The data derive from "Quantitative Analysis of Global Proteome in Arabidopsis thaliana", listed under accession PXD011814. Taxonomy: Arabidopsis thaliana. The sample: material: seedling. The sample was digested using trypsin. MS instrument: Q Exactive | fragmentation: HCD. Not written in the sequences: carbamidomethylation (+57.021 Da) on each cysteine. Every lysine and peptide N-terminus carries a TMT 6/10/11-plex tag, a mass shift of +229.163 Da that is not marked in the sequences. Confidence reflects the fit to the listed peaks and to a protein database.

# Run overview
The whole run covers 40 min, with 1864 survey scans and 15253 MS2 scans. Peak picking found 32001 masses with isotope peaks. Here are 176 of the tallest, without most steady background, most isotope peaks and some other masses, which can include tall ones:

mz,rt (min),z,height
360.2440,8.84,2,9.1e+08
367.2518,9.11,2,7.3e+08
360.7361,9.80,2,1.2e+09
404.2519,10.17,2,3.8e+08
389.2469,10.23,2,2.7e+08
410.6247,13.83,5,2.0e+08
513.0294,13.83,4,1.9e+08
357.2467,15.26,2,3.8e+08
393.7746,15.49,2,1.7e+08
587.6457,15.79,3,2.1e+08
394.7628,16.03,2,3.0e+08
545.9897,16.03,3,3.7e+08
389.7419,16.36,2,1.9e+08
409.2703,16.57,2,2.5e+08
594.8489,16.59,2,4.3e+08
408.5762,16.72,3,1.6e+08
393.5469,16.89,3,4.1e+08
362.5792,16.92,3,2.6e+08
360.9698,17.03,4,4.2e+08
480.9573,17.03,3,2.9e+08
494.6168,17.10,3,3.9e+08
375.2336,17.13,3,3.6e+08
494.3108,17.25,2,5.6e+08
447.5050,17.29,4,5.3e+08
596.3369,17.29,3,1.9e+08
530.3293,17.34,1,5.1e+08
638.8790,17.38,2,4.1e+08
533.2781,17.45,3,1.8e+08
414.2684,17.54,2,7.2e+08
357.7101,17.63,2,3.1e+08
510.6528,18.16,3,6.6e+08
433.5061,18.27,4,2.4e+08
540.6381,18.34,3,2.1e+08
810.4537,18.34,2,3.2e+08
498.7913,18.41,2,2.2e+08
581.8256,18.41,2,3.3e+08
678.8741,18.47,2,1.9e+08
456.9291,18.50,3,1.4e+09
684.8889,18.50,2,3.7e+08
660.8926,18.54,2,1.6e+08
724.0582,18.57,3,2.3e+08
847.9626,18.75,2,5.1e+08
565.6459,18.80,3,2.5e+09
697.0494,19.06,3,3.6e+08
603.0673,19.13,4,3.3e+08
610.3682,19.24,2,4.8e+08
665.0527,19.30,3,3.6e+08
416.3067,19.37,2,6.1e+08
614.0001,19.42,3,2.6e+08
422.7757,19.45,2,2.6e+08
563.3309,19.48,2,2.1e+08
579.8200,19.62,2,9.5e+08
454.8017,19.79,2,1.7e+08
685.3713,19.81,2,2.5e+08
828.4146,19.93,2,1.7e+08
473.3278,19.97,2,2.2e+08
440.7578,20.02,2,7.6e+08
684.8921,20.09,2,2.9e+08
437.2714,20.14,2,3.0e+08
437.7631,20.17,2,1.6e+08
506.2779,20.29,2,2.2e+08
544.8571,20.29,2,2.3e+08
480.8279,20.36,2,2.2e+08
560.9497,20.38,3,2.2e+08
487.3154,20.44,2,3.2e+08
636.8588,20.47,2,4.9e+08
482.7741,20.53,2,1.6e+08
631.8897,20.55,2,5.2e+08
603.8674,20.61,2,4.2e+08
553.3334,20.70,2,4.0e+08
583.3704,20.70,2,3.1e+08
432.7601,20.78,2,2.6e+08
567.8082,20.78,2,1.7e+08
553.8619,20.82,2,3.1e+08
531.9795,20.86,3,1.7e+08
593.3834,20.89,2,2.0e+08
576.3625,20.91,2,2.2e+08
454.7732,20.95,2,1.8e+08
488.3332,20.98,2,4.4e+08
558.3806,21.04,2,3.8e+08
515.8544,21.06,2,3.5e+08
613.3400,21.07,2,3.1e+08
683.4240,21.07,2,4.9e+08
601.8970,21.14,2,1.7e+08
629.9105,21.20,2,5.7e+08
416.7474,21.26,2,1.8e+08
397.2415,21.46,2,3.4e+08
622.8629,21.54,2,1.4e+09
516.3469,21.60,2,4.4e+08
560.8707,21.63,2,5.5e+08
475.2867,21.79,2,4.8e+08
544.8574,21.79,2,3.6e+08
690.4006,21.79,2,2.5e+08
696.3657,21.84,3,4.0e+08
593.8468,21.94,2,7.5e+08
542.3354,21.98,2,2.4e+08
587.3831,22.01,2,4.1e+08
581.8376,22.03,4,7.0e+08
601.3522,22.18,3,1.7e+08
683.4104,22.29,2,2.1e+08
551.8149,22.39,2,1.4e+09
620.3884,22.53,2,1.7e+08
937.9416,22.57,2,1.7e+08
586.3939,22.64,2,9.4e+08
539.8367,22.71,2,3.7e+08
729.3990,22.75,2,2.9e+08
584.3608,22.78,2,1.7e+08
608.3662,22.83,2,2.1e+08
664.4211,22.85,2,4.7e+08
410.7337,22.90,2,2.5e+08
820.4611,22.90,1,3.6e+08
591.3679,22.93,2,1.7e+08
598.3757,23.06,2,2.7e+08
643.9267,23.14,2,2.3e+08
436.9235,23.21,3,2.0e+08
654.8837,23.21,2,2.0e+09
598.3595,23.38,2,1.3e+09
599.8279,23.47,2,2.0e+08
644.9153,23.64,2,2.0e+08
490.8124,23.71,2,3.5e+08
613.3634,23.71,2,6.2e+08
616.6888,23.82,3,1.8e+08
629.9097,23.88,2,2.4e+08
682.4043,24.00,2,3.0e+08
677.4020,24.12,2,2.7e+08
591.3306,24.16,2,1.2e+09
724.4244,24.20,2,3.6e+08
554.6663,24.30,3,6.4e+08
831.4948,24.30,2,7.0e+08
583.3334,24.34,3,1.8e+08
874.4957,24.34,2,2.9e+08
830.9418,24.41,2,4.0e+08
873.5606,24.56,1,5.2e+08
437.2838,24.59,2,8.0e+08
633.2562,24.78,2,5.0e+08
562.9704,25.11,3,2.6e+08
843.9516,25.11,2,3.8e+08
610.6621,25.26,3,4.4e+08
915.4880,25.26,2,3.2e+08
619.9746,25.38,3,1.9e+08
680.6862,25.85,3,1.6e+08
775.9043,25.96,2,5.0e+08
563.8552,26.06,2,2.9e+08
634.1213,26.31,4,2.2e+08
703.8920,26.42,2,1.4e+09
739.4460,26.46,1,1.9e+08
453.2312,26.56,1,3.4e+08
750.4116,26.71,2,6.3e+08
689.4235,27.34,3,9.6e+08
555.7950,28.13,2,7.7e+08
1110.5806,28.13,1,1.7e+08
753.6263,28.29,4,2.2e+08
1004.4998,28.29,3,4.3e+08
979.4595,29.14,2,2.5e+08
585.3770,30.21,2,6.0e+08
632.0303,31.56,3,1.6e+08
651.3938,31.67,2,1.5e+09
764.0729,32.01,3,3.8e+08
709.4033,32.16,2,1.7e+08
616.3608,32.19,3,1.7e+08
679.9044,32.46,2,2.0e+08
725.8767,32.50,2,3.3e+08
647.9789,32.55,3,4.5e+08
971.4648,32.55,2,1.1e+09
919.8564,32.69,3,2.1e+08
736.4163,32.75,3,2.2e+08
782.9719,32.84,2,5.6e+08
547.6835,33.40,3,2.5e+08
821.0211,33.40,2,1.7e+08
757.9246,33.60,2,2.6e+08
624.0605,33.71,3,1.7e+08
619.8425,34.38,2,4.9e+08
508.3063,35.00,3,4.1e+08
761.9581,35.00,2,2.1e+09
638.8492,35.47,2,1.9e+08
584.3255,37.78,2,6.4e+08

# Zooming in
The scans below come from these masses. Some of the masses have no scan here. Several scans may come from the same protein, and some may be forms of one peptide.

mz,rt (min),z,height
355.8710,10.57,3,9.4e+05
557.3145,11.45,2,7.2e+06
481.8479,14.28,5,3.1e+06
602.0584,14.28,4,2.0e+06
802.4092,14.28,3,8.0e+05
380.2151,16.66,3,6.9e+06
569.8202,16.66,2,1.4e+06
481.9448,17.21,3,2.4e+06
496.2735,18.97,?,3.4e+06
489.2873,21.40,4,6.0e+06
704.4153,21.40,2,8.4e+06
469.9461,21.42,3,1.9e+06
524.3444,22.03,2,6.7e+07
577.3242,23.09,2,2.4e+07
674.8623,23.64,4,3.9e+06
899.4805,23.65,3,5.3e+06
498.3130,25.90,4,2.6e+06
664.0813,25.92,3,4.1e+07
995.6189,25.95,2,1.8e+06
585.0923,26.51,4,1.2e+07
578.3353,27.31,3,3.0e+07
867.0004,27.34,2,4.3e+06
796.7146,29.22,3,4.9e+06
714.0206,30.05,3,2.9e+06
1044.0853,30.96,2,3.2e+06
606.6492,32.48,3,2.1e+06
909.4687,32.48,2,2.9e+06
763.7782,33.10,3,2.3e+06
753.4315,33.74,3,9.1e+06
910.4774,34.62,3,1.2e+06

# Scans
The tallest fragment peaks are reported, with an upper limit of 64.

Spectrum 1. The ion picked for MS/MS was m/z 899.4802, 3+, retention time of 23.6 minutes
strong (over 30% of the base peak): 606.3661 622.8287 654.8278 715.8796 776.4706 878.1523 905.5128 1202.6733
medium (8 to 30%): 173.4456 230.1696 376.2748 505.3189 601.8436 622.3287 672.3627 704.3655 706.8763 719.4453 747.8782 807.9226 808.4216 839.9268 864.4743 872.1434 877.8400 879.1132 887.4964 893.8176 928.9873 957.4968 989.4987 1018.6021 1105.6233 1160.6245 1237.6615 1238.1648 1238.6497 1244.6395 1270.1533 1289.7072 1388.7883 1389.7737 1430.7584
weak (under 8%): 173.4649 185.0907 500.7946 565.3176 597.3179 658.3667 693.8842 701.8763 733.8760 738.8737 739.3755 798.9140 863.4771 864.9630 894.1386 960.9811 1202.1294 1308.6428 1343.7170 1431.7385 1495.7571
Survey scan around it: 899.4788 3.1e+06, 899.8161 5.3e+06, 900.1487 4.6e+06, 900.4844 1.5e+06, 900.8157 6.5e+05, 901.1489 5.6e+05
Assignments:
376.2748	y1
505.3189	y2
606.3661	y3
719.4453	y4
776.4706	y5
905.5128	y6
1018.6021	y7
1105.6233	y8
1202.6733	y9
601.8436	y9++
1289.7072	y10
1388.7883	y11
1160.6245	y17++
597.3179	b6++
1308.6428	b7
654.8278	b7++
704.3655	b8++
747.8782	b9++
839.9268	b11++
960.9811	b13++
989.4987	b14++
887.4964	y6-H2O
500.7946	y7-H2O++
807.9226	y13-H2O++
808.4216	y13-NH3++
1343.7170	b8-CH4SO
1430.7584	b9-CH4SO
738.8737	b9-H2O++
739.3755	b9-NH3++
878.1523	p-CH4SO+++
893.8176	p-NH3+++
185.0907	int(SP)
230.1696	whole tag
Hits:
1. M(ox)SKNEEDVSPSLEGLTEK [99%]
From: Probable steroid-binding protein 3 (MP3, Q9SK39)

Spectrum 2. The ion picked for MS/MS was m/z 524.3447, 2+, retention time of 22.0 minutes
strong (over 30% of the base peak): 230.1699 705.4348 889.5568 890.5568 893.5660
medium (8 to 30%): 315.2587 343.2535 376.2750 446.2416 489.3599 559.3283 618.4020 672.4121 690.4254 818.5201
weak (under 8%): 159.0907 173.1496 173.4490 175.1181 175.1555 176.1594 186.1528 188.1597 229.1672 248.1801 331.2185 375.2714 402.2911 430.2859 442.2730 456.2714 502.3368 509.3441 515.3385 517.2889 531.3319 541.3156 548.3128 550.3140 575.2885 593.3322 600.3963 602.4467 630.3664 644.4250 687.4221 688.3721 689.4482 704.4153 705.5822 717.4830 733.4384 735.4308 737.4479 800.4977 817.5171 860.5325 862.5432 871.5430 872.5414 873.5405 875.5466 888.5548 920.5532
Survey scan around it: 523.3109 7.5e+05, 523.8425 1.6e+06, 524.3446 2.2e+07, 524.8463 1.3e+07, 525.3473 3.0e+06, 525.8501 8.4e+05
Assignments: -
Hits: no confident match

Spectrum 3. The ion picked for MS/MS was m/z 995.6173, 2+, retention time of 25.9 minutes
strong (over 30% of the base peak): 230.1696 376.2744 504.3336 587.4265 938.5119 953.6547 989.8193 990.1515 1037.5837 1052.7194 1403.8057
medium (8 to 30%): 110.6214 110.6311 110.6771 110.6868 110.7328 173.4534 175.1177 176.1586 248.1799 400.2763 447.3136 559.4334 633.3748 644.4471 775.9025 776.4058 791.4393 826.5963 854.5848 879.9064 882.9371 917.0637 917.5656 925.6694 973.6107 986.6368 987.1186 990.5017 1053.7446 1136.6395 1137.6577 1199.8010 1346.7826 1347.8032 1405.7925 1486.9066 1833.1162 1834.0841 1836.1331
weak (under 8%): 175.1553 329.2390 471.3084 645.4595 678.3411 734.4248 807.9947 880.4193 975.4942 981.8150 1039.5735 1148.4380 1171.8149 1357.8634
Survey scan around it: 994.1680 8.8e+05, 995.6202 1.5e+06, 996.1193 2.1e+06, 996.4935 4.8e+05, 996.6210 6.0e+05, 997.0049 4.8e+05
Assignments:
376.2744	y1
447.3136	y2
504.3336	y3
633.3748	y4
734.4248	y5
791.4393	y6
938.5119	y7
1037.5837	y8
1136.6395	y9
1346.7826	y11
1403.8057	y12
587.4265	b1
644.4471	b2
854.5848	b4
953.6547	b5
1052.7194	b6
1199.8010	b7
1357.8634	b9
1486.9066	b10
559.4334	a1
230.1696	whole tag
Hits:
1. KGPLVVFGTEGAK [99%]
From: Large ribosomal subunit protein uL4y (RPL4D, P49691)

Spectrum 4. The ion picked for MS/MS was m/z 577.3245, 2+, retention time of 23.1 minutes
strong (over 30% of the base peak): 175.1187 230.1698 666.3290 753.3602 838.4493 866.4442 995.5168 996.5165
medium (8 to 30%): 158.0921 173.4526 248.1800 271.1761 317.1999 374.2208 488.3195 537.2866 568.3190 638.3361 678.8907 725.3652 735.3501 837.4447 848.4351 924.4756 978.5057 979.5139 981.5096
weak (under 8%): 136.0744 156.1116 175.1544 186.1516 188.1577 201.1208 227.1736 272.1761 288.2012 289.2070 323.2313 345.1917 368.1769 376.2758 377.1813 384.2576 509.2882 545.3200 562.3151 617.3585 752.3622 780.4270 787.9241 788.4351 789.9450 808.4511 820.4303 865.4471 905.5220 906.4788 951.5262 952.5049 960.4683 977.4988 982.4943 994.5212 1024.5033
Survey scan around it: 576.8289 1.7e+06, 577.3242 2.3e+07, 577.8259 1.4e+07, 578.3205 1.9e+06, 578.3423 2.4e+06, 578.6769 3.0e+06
Assignments:
175.1187	y1
288.2012	y2
488.3195	y4
617.3585	y5
780.4270	y6
837.4447	y7
317.1999	b1
374.2208	b2
537.2866	b3
666.3290	b4
753.3602	b5
866.4442	b6
979.5139	b7
158.0921	y1-NH3
271.1761	y2-NH3
384.2576	y3-NH3
820.4303	y7-NH3
735.3501	b5-H2O
848.4351	b6-H2O
289.2070	a1
509.2882	a3
638.3361	a4
725.3652	a5
838.4493	a6
568.3190	p-H2O++
227.1736	int(LL)
136.0744	Imm-Y
230.1698	whole tag
Hits:
1. SGYESLLR [99%]
From: Aminopeptidase M1 (APM1, Q8VZH2)

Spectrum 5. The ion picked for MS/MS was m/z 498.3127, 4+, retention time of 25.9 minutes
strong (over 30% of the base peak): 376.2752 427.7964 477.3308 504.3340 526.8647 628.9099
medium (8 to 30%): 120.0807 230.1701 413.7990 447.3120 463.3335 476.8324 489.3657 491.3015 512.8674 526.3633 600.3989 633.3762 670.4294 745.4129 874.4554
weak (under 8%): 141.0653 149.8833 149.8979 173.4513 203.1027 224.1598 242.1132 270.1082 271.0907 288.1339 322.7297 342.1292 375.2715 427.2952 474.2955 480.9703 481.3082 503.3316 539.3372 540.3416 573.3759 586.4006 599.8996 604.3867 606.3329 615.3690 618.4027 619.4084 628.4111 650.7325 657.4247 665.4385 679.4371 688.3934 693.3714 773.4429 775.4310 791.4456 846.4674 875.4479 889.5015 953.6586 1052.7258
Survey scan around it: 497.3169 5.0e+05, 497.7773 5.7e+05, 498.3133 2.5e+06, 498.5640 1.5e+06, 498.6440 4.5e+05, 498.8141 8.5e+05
The same neutral mass as scan 3, in a different charge state and at about the same time. Shared peaks include scan 3's b5, b6, y1, y2, y3, y4 and y6.
Assignments:
376.2752	y1
447.3120	y2
224.1598	y2++
504.3340	y3
633.3762	y4
791.4456	y6
322.7297	b2++
427.7964	b4++
953.6586	b5
477.3308	b5++
1052.7258	b6
526.8647	b6++
600.3989	b7++
628.9099	b8++
679.4371	b9++
615.3690	y4-H2O
670.4294	b9-H2O++
120.0807	Imm-F
230.1701	whole tag
Hits:
1. KGPLVVFGTEGAK [99%]
From: Large ribosomal subunit protein uL4y (RPL4D, P49691)

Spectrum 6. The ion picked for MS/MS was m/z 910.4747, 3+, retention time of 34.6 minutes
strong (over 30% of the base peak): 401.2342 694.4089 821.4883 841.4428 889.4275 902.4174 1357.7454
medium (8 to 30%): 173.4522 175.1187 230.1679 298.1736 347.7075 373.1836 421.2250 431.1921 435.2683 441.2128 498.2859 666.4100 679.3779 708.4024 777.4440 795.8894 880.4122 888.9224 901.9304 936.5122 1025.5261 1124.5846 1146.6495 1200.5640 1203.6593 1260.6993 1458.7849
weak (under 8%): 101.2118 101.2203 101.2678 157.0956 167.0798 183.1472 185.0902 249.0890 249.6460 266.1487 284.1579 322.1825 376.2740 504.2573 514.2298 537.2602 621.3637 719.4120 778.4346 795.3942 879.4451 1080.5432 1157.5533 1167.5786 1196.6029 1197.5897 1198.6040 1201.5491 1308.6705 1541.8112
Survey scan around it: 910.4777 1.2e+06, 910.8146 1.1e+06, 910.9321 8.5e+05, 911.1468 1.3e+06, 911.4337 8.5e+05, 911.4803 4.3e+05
Assignments:
175.1187	y1
322.1825	y2
435.2683	y3
621.3637	y5
708.4024	y6
821.4883	y7
936.5122	y8
1146.6495	y10
1203.6593	y11
1260.6993	y12
1357.7454	y13
679.3779	y13++
1458.7849	y14
401.2342	b2
498.2859	b3
694.4089	b5
841.4428	b6
1025.5261	b8
1124.5846	b9
777.4440	b6-CH4SO
1308.6705	b11-CH4SO
666.4100	a5
157.0956	int(PS-CO)
167.0798	int(PS-H2O)
185.0902	int(PS)
249.0890	int(M(ox)T)
266.1487	int(PSV-H2O)
284.1579	int(PSV)
431.1921	int(VM(ox)PS)
441.2128	int(PPVM(ox))
230.1679	whole tag
Hits:
1. GNPPVM(ox)PSVM(ox)TPGGPLDLSSVLFR [99%]
From: ATP-dependent Clp protease proteolytic subunit 6, chloroplastic (CLPP6, Q9SAA2)

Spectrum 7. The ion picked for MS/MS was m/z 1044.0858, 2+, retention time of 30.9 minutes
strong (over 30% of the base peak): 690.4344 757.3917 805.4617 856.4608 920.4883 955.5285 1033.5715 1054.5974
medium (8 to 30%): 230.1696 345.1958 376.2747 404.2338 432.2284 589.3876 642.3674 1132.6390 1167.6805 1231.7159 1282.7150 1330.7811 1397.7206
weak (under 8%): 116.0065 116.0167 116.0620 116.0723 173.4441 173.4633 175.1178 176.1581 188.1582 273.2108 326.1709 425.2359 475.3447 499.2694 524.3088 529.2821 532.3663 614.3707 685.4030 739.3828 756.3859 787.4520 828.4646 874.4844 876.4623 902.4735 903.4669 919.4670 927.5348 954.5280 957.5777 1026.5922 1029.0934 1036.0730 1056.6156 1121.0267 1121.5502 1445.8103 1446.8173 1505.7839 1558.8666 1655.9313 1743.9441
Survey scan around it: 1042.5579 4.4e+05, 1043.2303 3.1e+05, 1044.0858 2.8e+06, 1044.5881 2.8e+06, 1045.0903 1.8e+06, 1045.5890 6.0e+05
Assignments:
376.2747	y1
475.3447	y2
532.3663	y3
589.3876	y4
690.4344	y5
805.4617	y6
920.4883	y7
1033.5715	y8
1132.6390	y9
1231.7159	y10
1330.7811	y11
1445.8103	y12
1655.9313	y14
828.4646	y14++
345.1958	b1
432.2284	b2
529.2821	b3
642.3674	b4
757.3917	b5
856.4608	b6
955.5285	b7
1054.5974	b8
1167.6805	b9
1282.7150	b10
1397.7206	b11
787.4520	y6-H2O
902.4735	y7-H2O
903.4669	y7-NH3
739.3828	b5-H2O
404.2338	a2
614.3707	a4
927.5348	a7
326.1709	int(PLD)
425.2359	int(PLDV)
524.3088	int(PLDVV)
230.1696	whole tag
1446.8173	y12 M+1
Hits:
1. DSPLDVVVIN(deam)DTGGVK [99%]
From: Glyceraldehyde-3-phosphate dehydrogenase GAPA2, chloroplastic (GAPA2, Q9LPW0)

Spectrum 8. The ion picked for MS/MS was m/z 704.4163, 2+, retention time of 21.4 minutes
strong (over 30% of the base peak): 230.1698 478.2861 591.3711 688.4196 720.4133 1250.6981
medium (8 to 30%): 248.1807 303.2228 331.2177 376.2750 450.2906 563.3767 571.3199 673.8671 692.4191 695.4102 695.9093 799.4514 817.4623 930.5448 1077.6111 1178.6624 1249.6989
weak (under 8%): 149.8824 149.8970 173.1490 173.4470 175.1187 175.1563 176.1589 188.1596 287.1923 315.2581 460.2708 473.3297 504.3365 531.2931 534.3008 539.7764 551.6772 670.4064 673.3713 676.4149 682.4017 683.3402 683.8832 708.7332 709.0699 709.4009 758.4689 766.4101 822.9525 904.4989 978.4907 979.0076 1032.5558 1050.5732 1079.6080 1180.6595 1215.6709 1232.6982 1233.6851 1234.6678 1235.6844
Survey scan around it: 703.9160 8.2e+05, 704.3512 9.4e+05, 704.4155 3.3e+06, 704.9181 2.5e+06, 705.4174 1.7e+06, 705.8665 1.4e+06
Assignments:
376.2750	y1
504.3365	y2
688.4196	y4
930.5448	y6
1077.6111	y7
331.2177	b1
478.2861	b2
591.3711	b3
720.4133	b4
817.4623	b5
904.4989	b6
1032.5558	b7
670.4064	y4-H2O
460.2708	b2-H2O
799.4514	b5-H2O
303.2228	a1
450.2906	a2
563.3767	a3
692.4191	a4
695.4102	p-H2O++
695.9093	p-NH3++
230.1698	whole tag
Hits:
1. TFIEPSQK [99%]
From: Amidophosphoribosyltransferase 2, chloroplastic (ASE2, Q9STG9) (or a close relative)

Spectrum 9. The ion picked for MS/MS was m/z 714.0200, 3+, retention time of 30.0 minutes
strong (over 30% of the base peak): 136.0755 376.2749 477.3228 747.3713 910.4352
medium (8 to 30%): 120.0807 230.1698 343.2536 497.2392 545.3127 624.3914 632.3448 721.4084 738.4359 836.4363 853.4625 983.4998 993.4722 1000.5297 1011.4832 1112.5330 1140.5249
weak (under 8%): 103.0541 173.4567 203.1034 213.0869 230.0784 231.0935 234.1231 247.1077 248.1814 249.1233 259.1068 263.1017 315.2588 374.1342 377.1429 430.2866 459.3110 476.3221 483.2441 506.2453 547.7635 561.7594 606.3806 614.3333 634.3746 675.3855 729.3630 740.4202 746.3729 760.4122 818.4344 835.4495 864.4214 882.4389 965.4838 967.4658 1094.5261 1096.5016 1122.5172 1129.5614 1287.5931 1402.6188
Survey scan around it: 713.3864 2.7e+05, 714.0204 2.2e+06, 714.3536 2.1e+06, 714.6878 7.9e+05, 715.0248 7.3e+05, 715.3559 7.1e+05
Assignments:
376.2749	y1
477.3228	y2
624.3914	y3
738.4359	y4
853.4625	y5
1000.5297	y6
1129.5614	y7
343.2536	b1
430.2866	b2
545.3127	b3
632.3448	b4
747.3713	b5
910.4352	b6
1011.4832	b7
1140.5249	b8
1287.5931	b9
1402.6188	b10
459.3110	y2-H2O
606.3806	y3-H2O
721.4084	y4-NH3
835.4495	y5-H2O
836.4363	y5-NH3
983.4998	y6-NH3
614.3333	b4-H2O
729.3630	b5-H2O
993.4722	b7-H2O
1122.5172	b8-H2O
315.2588	a1
882.4389	a6
1112.5330	a8
230.0784	int(DN)
249.1233	int(FT)
263.1017	int(FD)
377.1429	int(FDN)
120.0807	Imm-F
136.0755	Imm-Y
230.1698	whole tag
Hits:
1. ISDSDYTEFDNFTK [99%]
From: Large ribosomal subunit protein uL4y (RPL4D, P49691) (or a close relative)

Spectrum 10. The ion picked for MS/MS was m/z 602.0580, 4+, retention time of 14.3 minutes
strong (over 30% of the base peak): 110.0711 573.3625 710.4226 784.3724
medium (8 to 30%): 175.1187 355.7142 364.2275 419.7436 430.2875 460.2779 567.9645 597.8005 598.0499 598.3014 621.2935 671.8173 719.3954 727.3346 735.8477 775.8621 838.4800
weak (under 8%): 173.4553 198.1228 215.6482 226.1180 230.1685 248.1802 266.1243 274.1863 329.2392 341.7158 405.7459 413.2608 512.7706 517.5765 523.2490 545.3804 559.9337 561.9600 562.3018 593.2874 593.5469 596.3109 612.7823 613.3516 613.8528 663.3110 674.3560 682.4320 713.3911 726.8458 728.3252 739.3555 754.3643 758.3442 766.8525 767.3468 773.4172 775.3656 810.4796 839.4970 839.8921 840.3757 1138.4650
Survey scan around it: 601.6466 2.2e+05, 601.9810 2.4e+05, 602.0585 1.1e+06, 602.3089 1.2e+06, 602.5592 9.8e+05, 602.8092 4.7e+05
Assignments:
175.1187	y1
430.2875	y3
215.6482	y3++
674.3560	y5
512.7706	y9++
621.2935	y11++
671.8173	y12++
735.8477	y13++
784.3724	y14++
523.2490	y14+++
329.2392	b1
460.2779	b2
573.3625	b3
710.4226	b4
355.7142	b4++
838.4800	b5
419.7436	b5++
413.2608	y3-NH3
612.7823	y11-NH3++
663.3110	y12-NH3++
726.8458	y13-H2O++
727.3346	y13-NH3++
775.3656	y14-H2O++
775.8621	y14-NH3++
839.8921	y15-NH3++
810.4796	a5
597.8005	p-NH3++++
198.1228	int(QP-CO)
226.1180	int(QP)
266.1243	int(HQ)
110.0711	Imm-H
230.1685	whole tag
598.0499	p-NH3++++ M+1
598.3014	p-NH3++++ M+2
Hits:
1. VMIHQPQTGCGGHVEDVRR [99%]
From: ATP-dependent Clp protease proteolytic subunit 6, chloroplastic (CLPP6, Q9SAA2)

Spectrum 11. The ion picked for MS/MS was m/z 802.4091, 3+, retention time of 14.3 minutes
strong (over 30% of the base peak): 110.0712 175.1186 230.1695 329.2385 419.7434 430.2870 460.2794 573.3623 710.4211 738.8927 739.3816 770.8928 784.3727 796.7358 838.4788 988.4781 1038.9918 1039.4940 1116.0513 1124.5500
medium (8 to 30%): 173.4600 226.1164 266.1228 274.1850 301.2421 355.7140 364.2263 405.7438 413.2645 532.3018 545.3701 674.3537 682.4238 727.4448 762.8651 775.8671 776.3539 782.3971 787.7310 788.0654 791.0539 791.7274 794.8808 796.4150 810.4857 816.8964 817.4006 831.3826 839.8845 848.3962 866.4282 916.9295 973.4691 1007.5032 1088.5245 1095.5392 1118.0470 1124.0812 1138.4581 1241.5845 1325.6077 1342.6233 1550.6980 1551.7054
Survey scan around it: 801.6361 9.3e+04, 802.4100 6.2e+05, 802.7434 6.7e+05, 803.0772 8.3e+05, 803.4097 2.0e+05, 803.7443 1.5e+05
Same neutral mass as scan 10, in a different charge state and at about the same time. Shared peaks include scan 10's b4, b4++, b5, b5++, y1, y3, y5 and y14++.
Assignments:
175.1186	y1
430.2870	y3
674.3537	y5
1241.5845	y11
1342.6233	y12
784.3727	y14++
848.3962	y15++
916.9295	y16++
973.4691	y17++
1038.9918	y18++
329.2385	b1
460.2794	b2
573.3623	b3
710.4211	b4
355.7140	b4++
838.4788	b5
419.7434	b5++
532.3018	b7++
816.8964	b13++
866.4282	b14++
1116.0513	b18++
413.2645	y3-NH3
1007.5032	y9-NH3
1325.6077	y12-NH3
1550.6980	y14-NH3
839.8845	y15-NH3++
301.2421	a1
545.3701	a3
682.4238	a4
810.4857	a5
796.7358	p-NH3+++
226.1164	int(QP)
266.1228	int(HQ)
110.0712	Imm-H
230.1695	whole tag
817.4006	b13++ M+1
1039.4940	y18++ M+1
1551.7054	y14-NH3 M+1
Hits:
1. VMIHQPQTGCGGHVEDVRR [99%]
From: ATP-dependent Clp protease proteolytic subunit 6, chloroplastic (CLPP6, Q9SAA2)

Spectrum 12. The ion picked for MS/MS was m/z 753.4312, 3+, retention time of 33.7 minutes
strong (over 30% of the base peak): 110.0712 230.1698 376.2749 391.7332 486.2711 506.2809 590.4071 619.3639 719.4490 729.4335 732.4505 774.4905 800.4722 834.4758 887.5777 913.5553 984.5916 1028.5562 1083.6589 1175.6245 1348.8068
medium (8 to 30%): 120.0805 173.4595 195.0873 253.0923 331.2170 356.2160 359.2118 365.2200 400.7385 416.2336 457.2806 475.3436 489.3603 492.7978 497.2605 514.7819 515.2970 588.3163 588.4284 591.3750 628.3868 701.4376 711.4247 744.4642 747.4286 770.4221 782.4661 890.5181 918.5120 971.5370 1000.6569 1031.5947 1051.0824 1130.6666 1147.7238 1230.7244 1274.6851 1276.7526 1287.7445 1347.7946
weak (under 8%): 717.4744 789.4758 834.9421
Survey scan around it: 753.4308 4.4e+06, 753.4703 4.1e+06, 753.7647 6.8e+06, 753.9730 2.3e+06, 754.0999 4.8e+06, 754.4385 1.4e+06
Assignments:
376.2749	y1
489.3603	y2
590.4071	y3
719.4490	y4
834.4758	y5
971.5370	y6
486.2711	y6++
1028.5562	y7
514.7819	y7++
1175.6245	y8
588.3163	y8++
1274.6851	y9
416.2336	b2
515.2970	b3
628.3868	b4
729.4335	b5
800.4722	b6
913.5553	b7
984.5916	b8
1083.6589	b9
1230.7244	b10
1287.7445	b11
770.4221	b13++
834.9421	b14++
701.4376	y4-H2O
711.4247	b5-H2O
782.4661	b6-H2O
747.4286	p-H2O+++
195.0873	int(GH)
253.0923	int(HD)
110.0712	Imm-H
120.0805	Imm-F
230.1698	whole tag
Hits:
1. GEVLTALAVFGHDETLK [99%]
From: Aminopeptidase M1 (APM1, Q8VZH2)

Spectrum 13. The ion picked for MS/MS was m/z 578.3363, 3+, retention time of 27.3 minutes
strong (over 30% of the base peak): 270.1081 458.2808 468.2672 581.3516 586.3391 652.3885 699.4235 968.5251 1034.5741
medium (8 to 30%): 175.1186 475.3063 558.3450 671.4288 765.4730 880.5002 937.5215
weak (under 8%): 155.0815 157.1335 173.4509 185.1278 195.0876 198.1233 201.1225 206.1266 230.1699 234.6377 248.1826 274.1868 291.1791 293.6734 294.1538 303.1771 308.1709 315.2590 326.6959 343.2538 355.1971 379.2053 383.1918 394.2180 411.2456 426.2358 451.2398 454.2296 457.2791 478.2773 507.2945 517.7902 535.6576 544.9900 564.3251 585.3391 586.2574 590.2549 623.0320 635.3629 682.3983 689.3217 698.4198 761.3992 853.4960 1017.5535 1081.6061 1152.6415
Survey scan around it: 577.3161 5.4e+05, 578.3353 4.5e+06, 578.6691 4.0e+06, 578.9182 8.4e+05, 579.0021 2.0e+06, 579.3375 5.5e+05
Assignments:
175.1186	y1
274.1868	y2
411.2456	y3
206.1266	y3++
468.2672	y4
234.6377	y4++
581.3516	y5
291.1791	y5++
652.3885	y6
326.6959	y6++
765.4730	y7
880.5002	y8
937.5215	y9
1034.5741	y10
517.7902	y10++
343.2538	b1
458.2808	b2
586.3391	b3
699.4235	b4
853.4960	b6
968.5251	b7
1081.6061	b8
1152.6415	b9
394.2180	y3-NH3
451.2398	y4-NH3
564.3251	y5-NH3
635.3629	y6-NH3
1017.5535	y10-NH3
682.3983	b4-NH3
315.2590	a1
558.3450	a3
671.4288	a4
155.0815	int(PG)
157.1335	int(IA-CO)
185.1278	int(IA)
195.0876	int(GH)
270.1081	int(PGD)
294.1538	int(GHV)
308.1709	int(IGH)
379.2053	int(AIGH)
383.1918	int(LPGD)
454.2296	int(DQLP)
230.1699	whole tag
Hits:
1. LDQLPGDIAIGHVR [99%]
From: Amidophosphoribosyltransferase 2, chloroplastic (ASE2, Q9STG9)

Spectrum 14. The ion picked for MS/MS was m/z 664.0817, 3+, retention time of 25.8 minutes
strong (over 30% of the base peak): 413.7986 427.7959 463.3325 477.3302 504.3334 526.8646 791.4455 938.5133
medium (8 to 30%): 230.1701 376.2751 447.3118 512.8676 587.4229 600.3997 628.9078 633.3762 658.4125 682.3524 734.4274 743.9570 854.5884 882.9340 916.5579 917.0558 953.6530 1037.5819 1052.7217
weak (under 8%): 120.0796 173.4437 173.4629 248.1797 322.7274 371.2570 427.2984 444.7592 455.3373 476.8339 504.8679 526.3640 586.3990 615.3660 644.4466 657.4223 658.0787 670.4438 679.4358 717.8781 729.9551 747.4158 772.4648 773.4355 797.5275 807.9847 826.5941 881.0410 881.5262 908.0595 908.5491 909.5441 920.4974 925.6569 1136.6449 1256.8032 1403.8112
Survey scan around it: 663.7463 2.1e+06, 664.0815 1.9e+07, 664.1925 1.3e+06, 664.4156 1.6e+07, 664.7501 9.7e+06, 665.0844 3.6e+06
The same neutral mass as scan 5, at another charge and at about the same time. Shared peaks include scan 5's b7++, b8++, b9++, y1, y2, y3, y4 and y6.
Assignments:
376.2751	y1
447.3118	y2
504.3334	y3
633.3762	y4
734.4274	y5
791.4455	y6
938.5133	y7
1037.5819	y8
1136.6449	y9
1403.8112	y12
587.4229	b1
644.4466	b2
322.7274	b2++
371.2570	b3++
854.5884	b4
427.7959	b4++
953.6530	b5
477.3302	b5++
1052.7217	b6
526.8646	b6++
600.3997	b7++
1256.8032	b8
628.9078	b8++
679.4358	b9++
743.9570	b10++
772.4648	b11++
807.9847	b12++
615.3660	y4-H2O
773.4355	y6-H2O
920.4974	y7-H2O
826.5941	a4
925.6569	a5
658.0787	p-H2O+++
658.4125	p-NH3+++
120.0796	Imm-F
230.1701	whole tag
Hits:
1. KGPLVVFGTEGAK [99%]
From: Large ribosomal subunit protein uL4y (RPL4D, P49691)

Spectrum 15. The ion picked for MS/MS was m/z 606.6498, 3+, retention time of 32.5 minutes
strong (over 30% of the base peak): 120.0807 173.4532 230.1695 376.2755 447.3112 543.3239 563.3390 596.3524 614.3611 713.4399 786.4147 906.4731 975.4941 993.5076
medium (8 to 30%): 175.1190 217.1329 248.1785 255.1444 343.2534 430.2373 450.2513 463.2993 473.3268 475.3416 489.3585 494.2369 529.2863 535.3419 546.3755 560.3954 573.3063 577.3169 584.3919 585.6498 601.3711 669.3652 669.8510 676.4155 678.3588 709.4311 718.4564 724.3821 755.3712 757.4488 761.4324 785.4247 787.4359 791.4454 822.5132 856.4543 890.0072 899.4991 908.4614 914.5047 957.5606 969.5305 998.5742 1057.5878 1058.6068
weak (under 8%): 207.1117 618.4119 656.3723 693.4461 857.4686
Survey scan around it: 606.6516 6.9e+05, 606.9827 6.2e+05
Assignments:
175.1190	y1
494.2369	y4
678.3588	y6
450.2513	b2
563.3390	b3
676.4155	b4
791.4454	b5
906.4731	b6
993.5076	b7
430.2373	y4-CH4SO
543.3239	y5-CH4SO
614.3611	y6-CH4SO
761.4324	y7-CH4SO
975.4941	b7-H2O
535.3419	a3
120.0807	Imm-F
230.1695	whole tag
Hits:
1. YGILDDSFALTM(ox)AR [99%]
From: Aminopeptidase M1 (APM1, Q8VZH2)
Looks chimeric with: ALEGADLVIIPAGVPR/3 at m/z 607.37, with y6 596.3524, y7 709.4311, b6 786.4147, y8 822.5132, b7 899.4991, b8 998.5742

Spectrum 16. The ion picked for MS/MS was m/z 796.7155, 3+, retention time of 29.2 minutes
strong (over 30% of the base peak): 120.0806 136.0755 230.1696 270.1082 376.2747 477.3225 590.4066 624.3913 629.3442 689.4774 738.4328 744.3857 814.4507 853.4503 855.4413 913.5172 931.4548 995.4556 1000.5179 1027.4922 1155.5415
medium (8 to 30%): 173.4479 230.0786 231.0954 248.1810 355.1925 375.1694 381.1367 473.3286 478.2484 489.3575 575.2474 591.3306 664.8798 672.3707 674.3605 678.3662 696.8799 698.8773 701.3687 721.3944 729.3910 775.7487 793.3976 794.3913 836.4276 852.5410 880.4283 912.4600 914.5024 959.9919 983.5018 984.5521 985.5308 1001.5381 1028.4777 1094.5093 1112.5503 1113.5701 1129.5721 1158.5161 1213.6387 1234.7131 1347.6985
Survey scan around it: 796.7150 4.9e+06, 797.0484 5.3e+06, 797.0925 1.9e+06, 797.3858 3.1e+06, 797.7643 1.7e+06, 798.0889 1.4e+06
Compared with scan 9, the neutral mass is about 248.09 Da heavier. The peaks in common include scan 9's y1, y2, y3, y4, y5, y6 and y7. Shifted by that mass: scan 9's b1 to 591.3306 (b3 here), b2 to 678.3662 (b4 here), b3 to 793.3976 (b5 here), b4 to 880.4283 (b6 here), b5 to 995.4556 (b7 here).
Assignments:
376.2747	y1
477.3225	y2
624.3913	y3
738.4328	y4
853.4503	y5
1000.5179	y6
1129.5721	y7
478.2484	b2
591.3306	b3
678.3662	b4
793.3976	b5
880.4283	b6
995.4556	b7
1158.5161	b8
836.4276	y5-NH3
983.5018	y6-NH3
1112.5503	y7-NH3
729.3910	b5-CH4SO
931.4548	b7-CH4SO
230.0786	int(DN)
231.0954	int(TE)
120.0806	Imm-F
136.0755	Imm-Y
230.1696	whole tag
Hits:
1. TM(ox)ISDSDYTEFDNFTK [99%]
From: Large ribosomal subunit protein uL4y (RPL4D, P49691) (or a close relative)

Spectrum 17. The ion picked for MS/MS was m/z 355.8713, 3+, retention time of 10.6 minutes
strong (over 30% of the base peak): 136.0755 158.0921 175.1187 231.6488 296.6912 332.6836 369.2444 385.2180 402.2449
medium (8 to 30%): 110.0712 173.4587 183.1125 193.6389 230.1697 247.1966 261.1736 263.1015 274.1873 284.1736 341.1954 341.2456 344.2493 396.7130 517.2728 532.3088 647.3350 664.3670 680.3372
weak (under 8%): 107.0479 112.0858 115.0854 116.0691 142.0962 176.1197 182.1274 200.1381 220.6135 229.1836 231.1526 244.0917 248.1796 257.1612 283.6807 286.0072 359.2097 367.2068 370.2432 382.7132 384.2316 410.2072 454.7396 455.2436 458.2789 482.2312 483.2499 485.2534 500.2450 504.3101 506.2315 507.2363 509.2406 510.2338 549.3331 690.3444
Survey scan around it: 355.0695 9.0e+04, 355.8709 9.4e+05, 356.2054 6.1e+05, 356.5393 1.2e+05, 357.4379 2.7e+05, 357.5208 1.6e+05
Assignments: -
Hits: unassigned

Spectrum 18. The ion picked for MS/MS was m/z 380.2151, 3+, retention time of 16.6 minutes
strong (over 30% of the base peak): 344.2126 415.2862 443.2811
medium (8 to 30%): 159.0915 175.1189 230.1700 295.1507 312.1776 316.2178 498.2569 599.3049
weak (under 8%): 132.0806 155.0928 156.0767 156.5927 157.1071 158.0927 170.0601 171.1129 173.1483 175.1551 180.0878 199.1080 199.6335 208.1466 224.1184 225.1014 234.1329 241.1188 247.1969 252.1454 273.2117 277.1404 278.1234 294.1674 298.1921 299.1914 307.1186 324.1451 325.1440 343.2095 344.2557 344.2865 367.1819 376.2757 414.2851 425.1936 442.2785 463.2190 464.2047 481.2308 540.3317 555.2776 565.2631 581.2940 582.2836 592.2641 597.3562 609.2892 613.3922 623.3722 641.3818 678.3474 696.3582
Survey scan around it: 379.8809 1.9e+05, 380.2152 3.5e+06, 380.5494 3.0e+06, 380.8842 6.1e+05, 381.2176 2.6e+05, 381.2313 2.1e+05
Assignments:
175.1189	y1
312.1776	y2
156.5927	y2++
498.2569	y3
599.3049	y4
696.3582	y5
344.2126	b1
443.2811	b2
540.3317	b3
641.3818	b4
157.1071	y1-H2O
158.0927	y1-NH3
294.1674	y2-H2O
295.1507	y2-NH3
481.2308	y3-NH3
241.1188	y3-NH3++
581.2940	y4-H2O
582.2836	y4-NH3
678.3474	y5-H2O
623.3722	b4-H2O
316.2178	a1
415.2862	a2
171.1129	int(PT-CO)
199.1080	int(PT)
324.1451	int(WH)
425.1936	int(TWH)
159.0915	Imm-W
230.1700	whole tag
Hits:
1. NVPTWHR [99%]
From: GTP-binding nuclear protein Ran-1 (RAN1, P41916) (or a close relative)

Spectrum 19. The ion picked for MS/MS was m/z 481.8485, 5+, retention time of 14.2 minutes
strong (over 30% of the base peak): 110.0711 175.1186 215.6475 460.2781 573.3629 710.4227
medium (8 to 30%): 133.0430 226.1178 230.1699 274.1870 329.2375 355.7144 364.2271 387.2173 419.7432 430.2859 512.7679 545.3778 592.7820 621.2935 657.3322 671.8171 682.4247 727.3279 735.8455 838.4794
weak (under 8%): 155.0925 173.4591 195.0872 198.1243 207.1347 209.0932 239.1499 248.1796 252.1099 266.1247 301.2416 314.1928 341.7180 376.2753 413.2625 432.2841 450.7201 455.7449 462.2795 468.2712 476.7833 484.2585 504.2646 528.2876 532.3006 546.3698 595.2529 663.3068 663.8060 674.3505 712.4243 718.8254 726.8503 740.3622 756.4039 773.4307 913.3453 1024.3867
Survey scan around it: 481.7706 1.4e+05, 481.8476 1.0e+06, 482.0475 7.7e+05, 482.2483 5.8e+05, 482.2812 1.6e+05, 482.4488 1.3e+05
The same neutral mass as scan 11, in a different charge state and at about the same time. Recurring here: that scan's b4, b4++, b5, b5++, b7++, y1, y3 and y5.
Assignments:
175.1186	y1
430.2859	y3
215.6475	y3++
674.3505	y5
773.4307	y6
387.2173	y6++
455.7449	y7++
484.2585	y8++
512.7679	y9++
592.7820	y10++
621.2935	y11++
671.8171	y12++
735.8455	y13++
329.2375	b1
460.2781	b2
573.3629	b3
710.4227	b4
355.7144	b4++
838.4794	b5
419.7432	b5++
468.2712	b6++
532.3006	b7++
314.1928	y2-NH3
413.2625	y3-NH3
207.1347	y3-NH3++
528.2876	y4-NH3
657.3322	y5-NH3
756.4039	y6-NH3
663.3068	y12-NH3++
727.3279	y13-NH3++
301.2416	a1
432.2841	a2
682.4247	a4
195.0872	int(GH)
198.1243	int(QP-CO)
226.1178	int(QP)
252.1099	int(GGH)
266.1247	int(HQ)
110.0711	Imm-H
133.0430	Imm-C(cam)
230.1699	whole tag
663.8060	y12-NH3++ M+1
Hits:
1. VMIHQPQTGCGGHVEDVRR [99%]
From: ATP-dependent Clp protease proteolytic subunit 6, chloroplastic (CLPP6, Q9SAA2)

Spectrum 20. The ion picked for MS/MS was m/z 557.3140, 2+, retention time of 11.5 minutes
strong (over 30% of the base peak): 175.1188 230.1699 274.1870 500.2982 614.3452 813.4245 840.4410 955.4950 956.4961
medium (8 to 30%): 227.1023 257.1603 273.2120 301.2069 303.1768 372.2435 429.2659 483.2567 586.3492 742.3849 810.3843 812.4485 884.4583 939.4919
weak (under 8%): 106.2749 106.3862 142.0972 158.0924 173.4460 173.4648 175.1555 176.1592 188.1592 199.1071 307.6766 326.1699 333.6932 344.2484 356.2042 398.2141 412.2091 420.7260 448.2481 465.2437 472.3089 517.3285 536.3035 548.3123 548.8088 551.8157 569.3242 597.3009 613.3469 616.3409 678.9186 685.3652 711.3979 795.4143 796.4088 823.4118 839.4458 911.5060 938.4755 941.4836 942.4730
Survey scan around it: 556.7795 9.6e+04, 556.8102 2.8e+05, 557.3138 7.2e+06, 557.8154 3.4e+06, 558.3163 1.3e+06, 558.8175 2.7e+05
Assignments:
175.1188	y1
274.1870	y2
685.3652	y6
742.3849	y7
813.4245	y8
301.2069	b1
372.2435	b2
429.2659	b3
500.2982	b4
614.3452	b5
711.3979	b6
840.4410	b7
158.0924	y1-NH3
257.1603	y2-NH3
483.2567	y4-NH3
597.3009	y5-NH3
795.4143	y8-H2O
823.4118	b7-NH3
273.2120	a1
344.2484	a2
472.3089	a4
586.3492	a5
812.4485	a7
548.3123	p-H2O++
199.1071	int(PE-CO)
227.1023	int(PE)
326.1699	int(PEV)
230.1699	whole tag
548.8088	p-H2O++ M+1
Hits:
1. AAGANPEVR [99%]
From: Amine oxidase [copper-containing] zeta, peroxisomal (CuAOzeta, Q8L866)

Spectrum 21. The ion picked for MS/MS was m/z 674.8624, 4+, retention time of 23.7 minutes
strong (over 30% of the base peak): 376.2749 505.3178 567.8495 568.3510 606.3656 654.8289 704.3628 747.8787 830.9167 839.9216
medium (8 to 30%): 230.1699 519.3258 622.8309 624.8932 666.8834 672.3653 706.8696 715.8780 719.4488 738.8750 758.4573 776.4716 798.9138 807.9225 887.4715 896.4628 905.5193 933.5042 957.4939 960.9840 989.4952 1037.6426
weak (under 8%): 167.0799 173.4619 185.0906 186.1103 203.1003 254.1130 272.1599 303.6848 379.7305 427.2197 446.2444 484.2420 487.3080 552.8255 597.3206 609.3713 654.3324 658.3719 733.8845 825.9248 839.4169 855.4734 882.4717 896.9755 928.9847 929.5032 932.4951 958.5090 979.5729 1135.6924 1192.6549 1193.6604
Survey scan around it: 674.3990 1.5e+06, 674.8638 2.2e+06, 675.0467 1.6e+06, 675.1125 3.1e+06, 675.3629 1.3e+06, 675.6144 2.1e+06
The same neutral mass as scan 1, at another charge and at about the same time. Recurring here: scan 1's b13++, b14++, y1, y2, y3, y4, y5 and y6.
Assignments:
376.2749	y1
505.3178	y2
606.3656	y3
303.6848	y3++
719.4488	y4
776.4716	y5
905.5193	y6
597.3206	b6++
654.8289	b7++
704.3628	b8++
747.8787	b9++
839.9216	b11++
896.4628	b12++
960.9840	b13++
989.4952	b14++
487.3080	y2-H2O
758.4573	y5-H2O
379.7305	y5-H2O++
807.9225	y13-H2O++
738.8750	b9-H2O++
830.9167	b11-H2O++
167.0799	int(SP-H2O)
185.0906	int(SP)
272.1599	int(GLT)
427.2197	int(PSLE)
484.2420	int(PSLEG)
230.1699	whole tag
Hits:
1. M(ox)SKNEEDVSPSLEGLTEK [99%]
From: Probable steroid-binding protein 3 (MP3, Q9SK39)

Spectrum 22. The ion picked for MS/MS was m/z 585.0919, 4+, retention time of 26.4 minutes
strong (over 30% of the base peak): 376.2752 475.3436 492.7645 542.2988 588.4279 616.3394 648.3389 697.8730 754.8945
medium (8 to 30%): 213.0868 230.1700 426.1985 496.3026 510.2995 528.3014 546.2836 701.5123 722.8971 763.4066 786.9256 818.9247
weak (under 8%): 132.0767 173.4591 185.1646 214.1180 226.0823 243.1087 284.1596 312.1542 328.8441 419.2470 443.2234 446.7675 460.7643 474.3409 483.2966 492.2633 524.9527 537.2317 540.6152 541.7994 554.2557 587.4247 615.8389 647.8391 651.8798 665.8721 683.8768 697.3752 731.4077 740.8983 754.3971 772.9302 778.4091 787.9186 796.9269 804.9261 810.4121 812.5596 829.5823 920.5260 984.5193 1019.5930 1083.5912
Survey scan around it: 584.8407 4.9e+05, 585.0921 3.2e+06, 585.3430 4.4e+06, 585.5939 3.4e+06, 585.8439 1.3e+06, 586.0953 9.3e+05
Assignments: -
Hits: none found

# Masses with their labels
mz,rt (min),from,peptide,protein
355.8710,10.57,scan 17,unassigned,-
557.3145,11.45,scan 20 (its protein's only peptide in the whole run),AAGANPEVR,CuAOzeta (rests on one peptide)
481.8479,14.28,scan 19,VMIHQPQTGCGGHVEDVRR,CLPP6
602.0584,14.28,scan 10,VMIHQPQTGCGGHVEDVRR,CLPP6
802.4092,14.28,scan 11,VMIHQPQTGCGGHVEDVRR,CLPP6
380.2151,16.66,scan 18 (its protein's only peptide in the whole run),NVPTWHR,RAN1 (or a close relative) (rests on one peptide)
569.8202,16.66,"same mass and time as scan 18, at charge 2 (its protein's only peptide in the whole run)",NVPTWHR,RAN1 (or a close relative) (rests on one peptide)
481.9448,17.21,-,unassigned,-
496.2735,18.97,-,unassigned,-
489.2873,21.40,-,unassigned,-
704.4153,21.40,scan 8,TFIEPSQK,ASE2 (or a close relative)
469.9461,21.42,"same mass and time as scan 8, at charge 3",TFIEPSQK,ASE2 (or a close relative)
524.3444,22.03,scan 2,unassigned,-
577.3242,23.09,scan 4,SGYESLLR,APM1
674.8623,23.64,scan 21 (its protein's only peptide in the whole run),M(ox)SKNEEDVSPSLEGLTEK,MP3 (rests on one peptide)
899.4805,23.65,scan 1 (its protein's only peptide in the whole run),M(ox)SKNEEDVSPSLEGLTEK,MP3 (rests on one peptide)
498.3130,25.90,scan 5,KGPLVVFGTEGAK,RPL4D
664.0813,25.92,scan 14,KGPLVVFGTEGAK,RPL4D
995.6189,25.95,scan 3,KGPLVVFGTEGAK,RPL4D
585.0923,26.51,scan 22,unassigned,-
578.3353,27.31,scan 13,LDQLPGDIAIGHVR,ASE2
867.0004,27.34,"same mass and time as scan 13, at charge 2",LDQLPGDIAIGHVR,ASE2
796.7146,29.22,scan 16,TM(ox)ISDSDYTEFDNFTK,RPL4D (or a close relative)
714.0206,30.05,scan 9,ISDSDYTEFDNFTK,RPL4D (or a close relative)
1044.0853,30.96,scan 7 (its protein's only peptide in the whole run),DSPLDVVVIN(deam)DTGGVK,GAPA2 (rests on one peptide)
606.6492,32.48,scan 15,YGILDDSFALTM(ox)AR,APM1
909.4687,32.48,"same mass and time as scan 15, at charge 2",YGILDDSFALTM(ox)AR,APM1
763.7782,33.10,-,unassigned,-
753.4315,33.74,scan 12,GEVLTALAVFGHDETLK,APM1
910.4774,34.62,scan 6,GNPPVM(ox)PSVM(ox)TPGGPLDLSSVLFR,CLPP6

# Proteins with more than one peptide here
- Scans 3, 5, 9, 14 and 16: 3 peptides of Large ribosomal subunit protein uL4y (RPL4D, P49691). These scans cover residues 211-223 and 386-401 of its 407 residues. 2 of the peptides could also come from a close relative.
- Scans 4, 12 and 15: 3 peptides of Aminopeptidase M1 (APM1, Q8VZH2). These scans cover residues 574-587, 667-683 and 723-730 of its 879 residues.
- Scans 6, 10, 11 and 19: 2 peptides of ATP-dependent Clp protease proteolytic subunit 6, chloroplastic (CLPP6, Q9SAA2). These scans cover residues 80-103 and 197-215 of its 271 residues.
- Scans 8 and 13: 2 peptides of Amidophosphoribosyltransferase 2, chloroplastic (ASE2, Q9STG9). These scans cover residues 146-159 and 399-406 of its 561 residues. 1 of the peptides could also come from a close relative.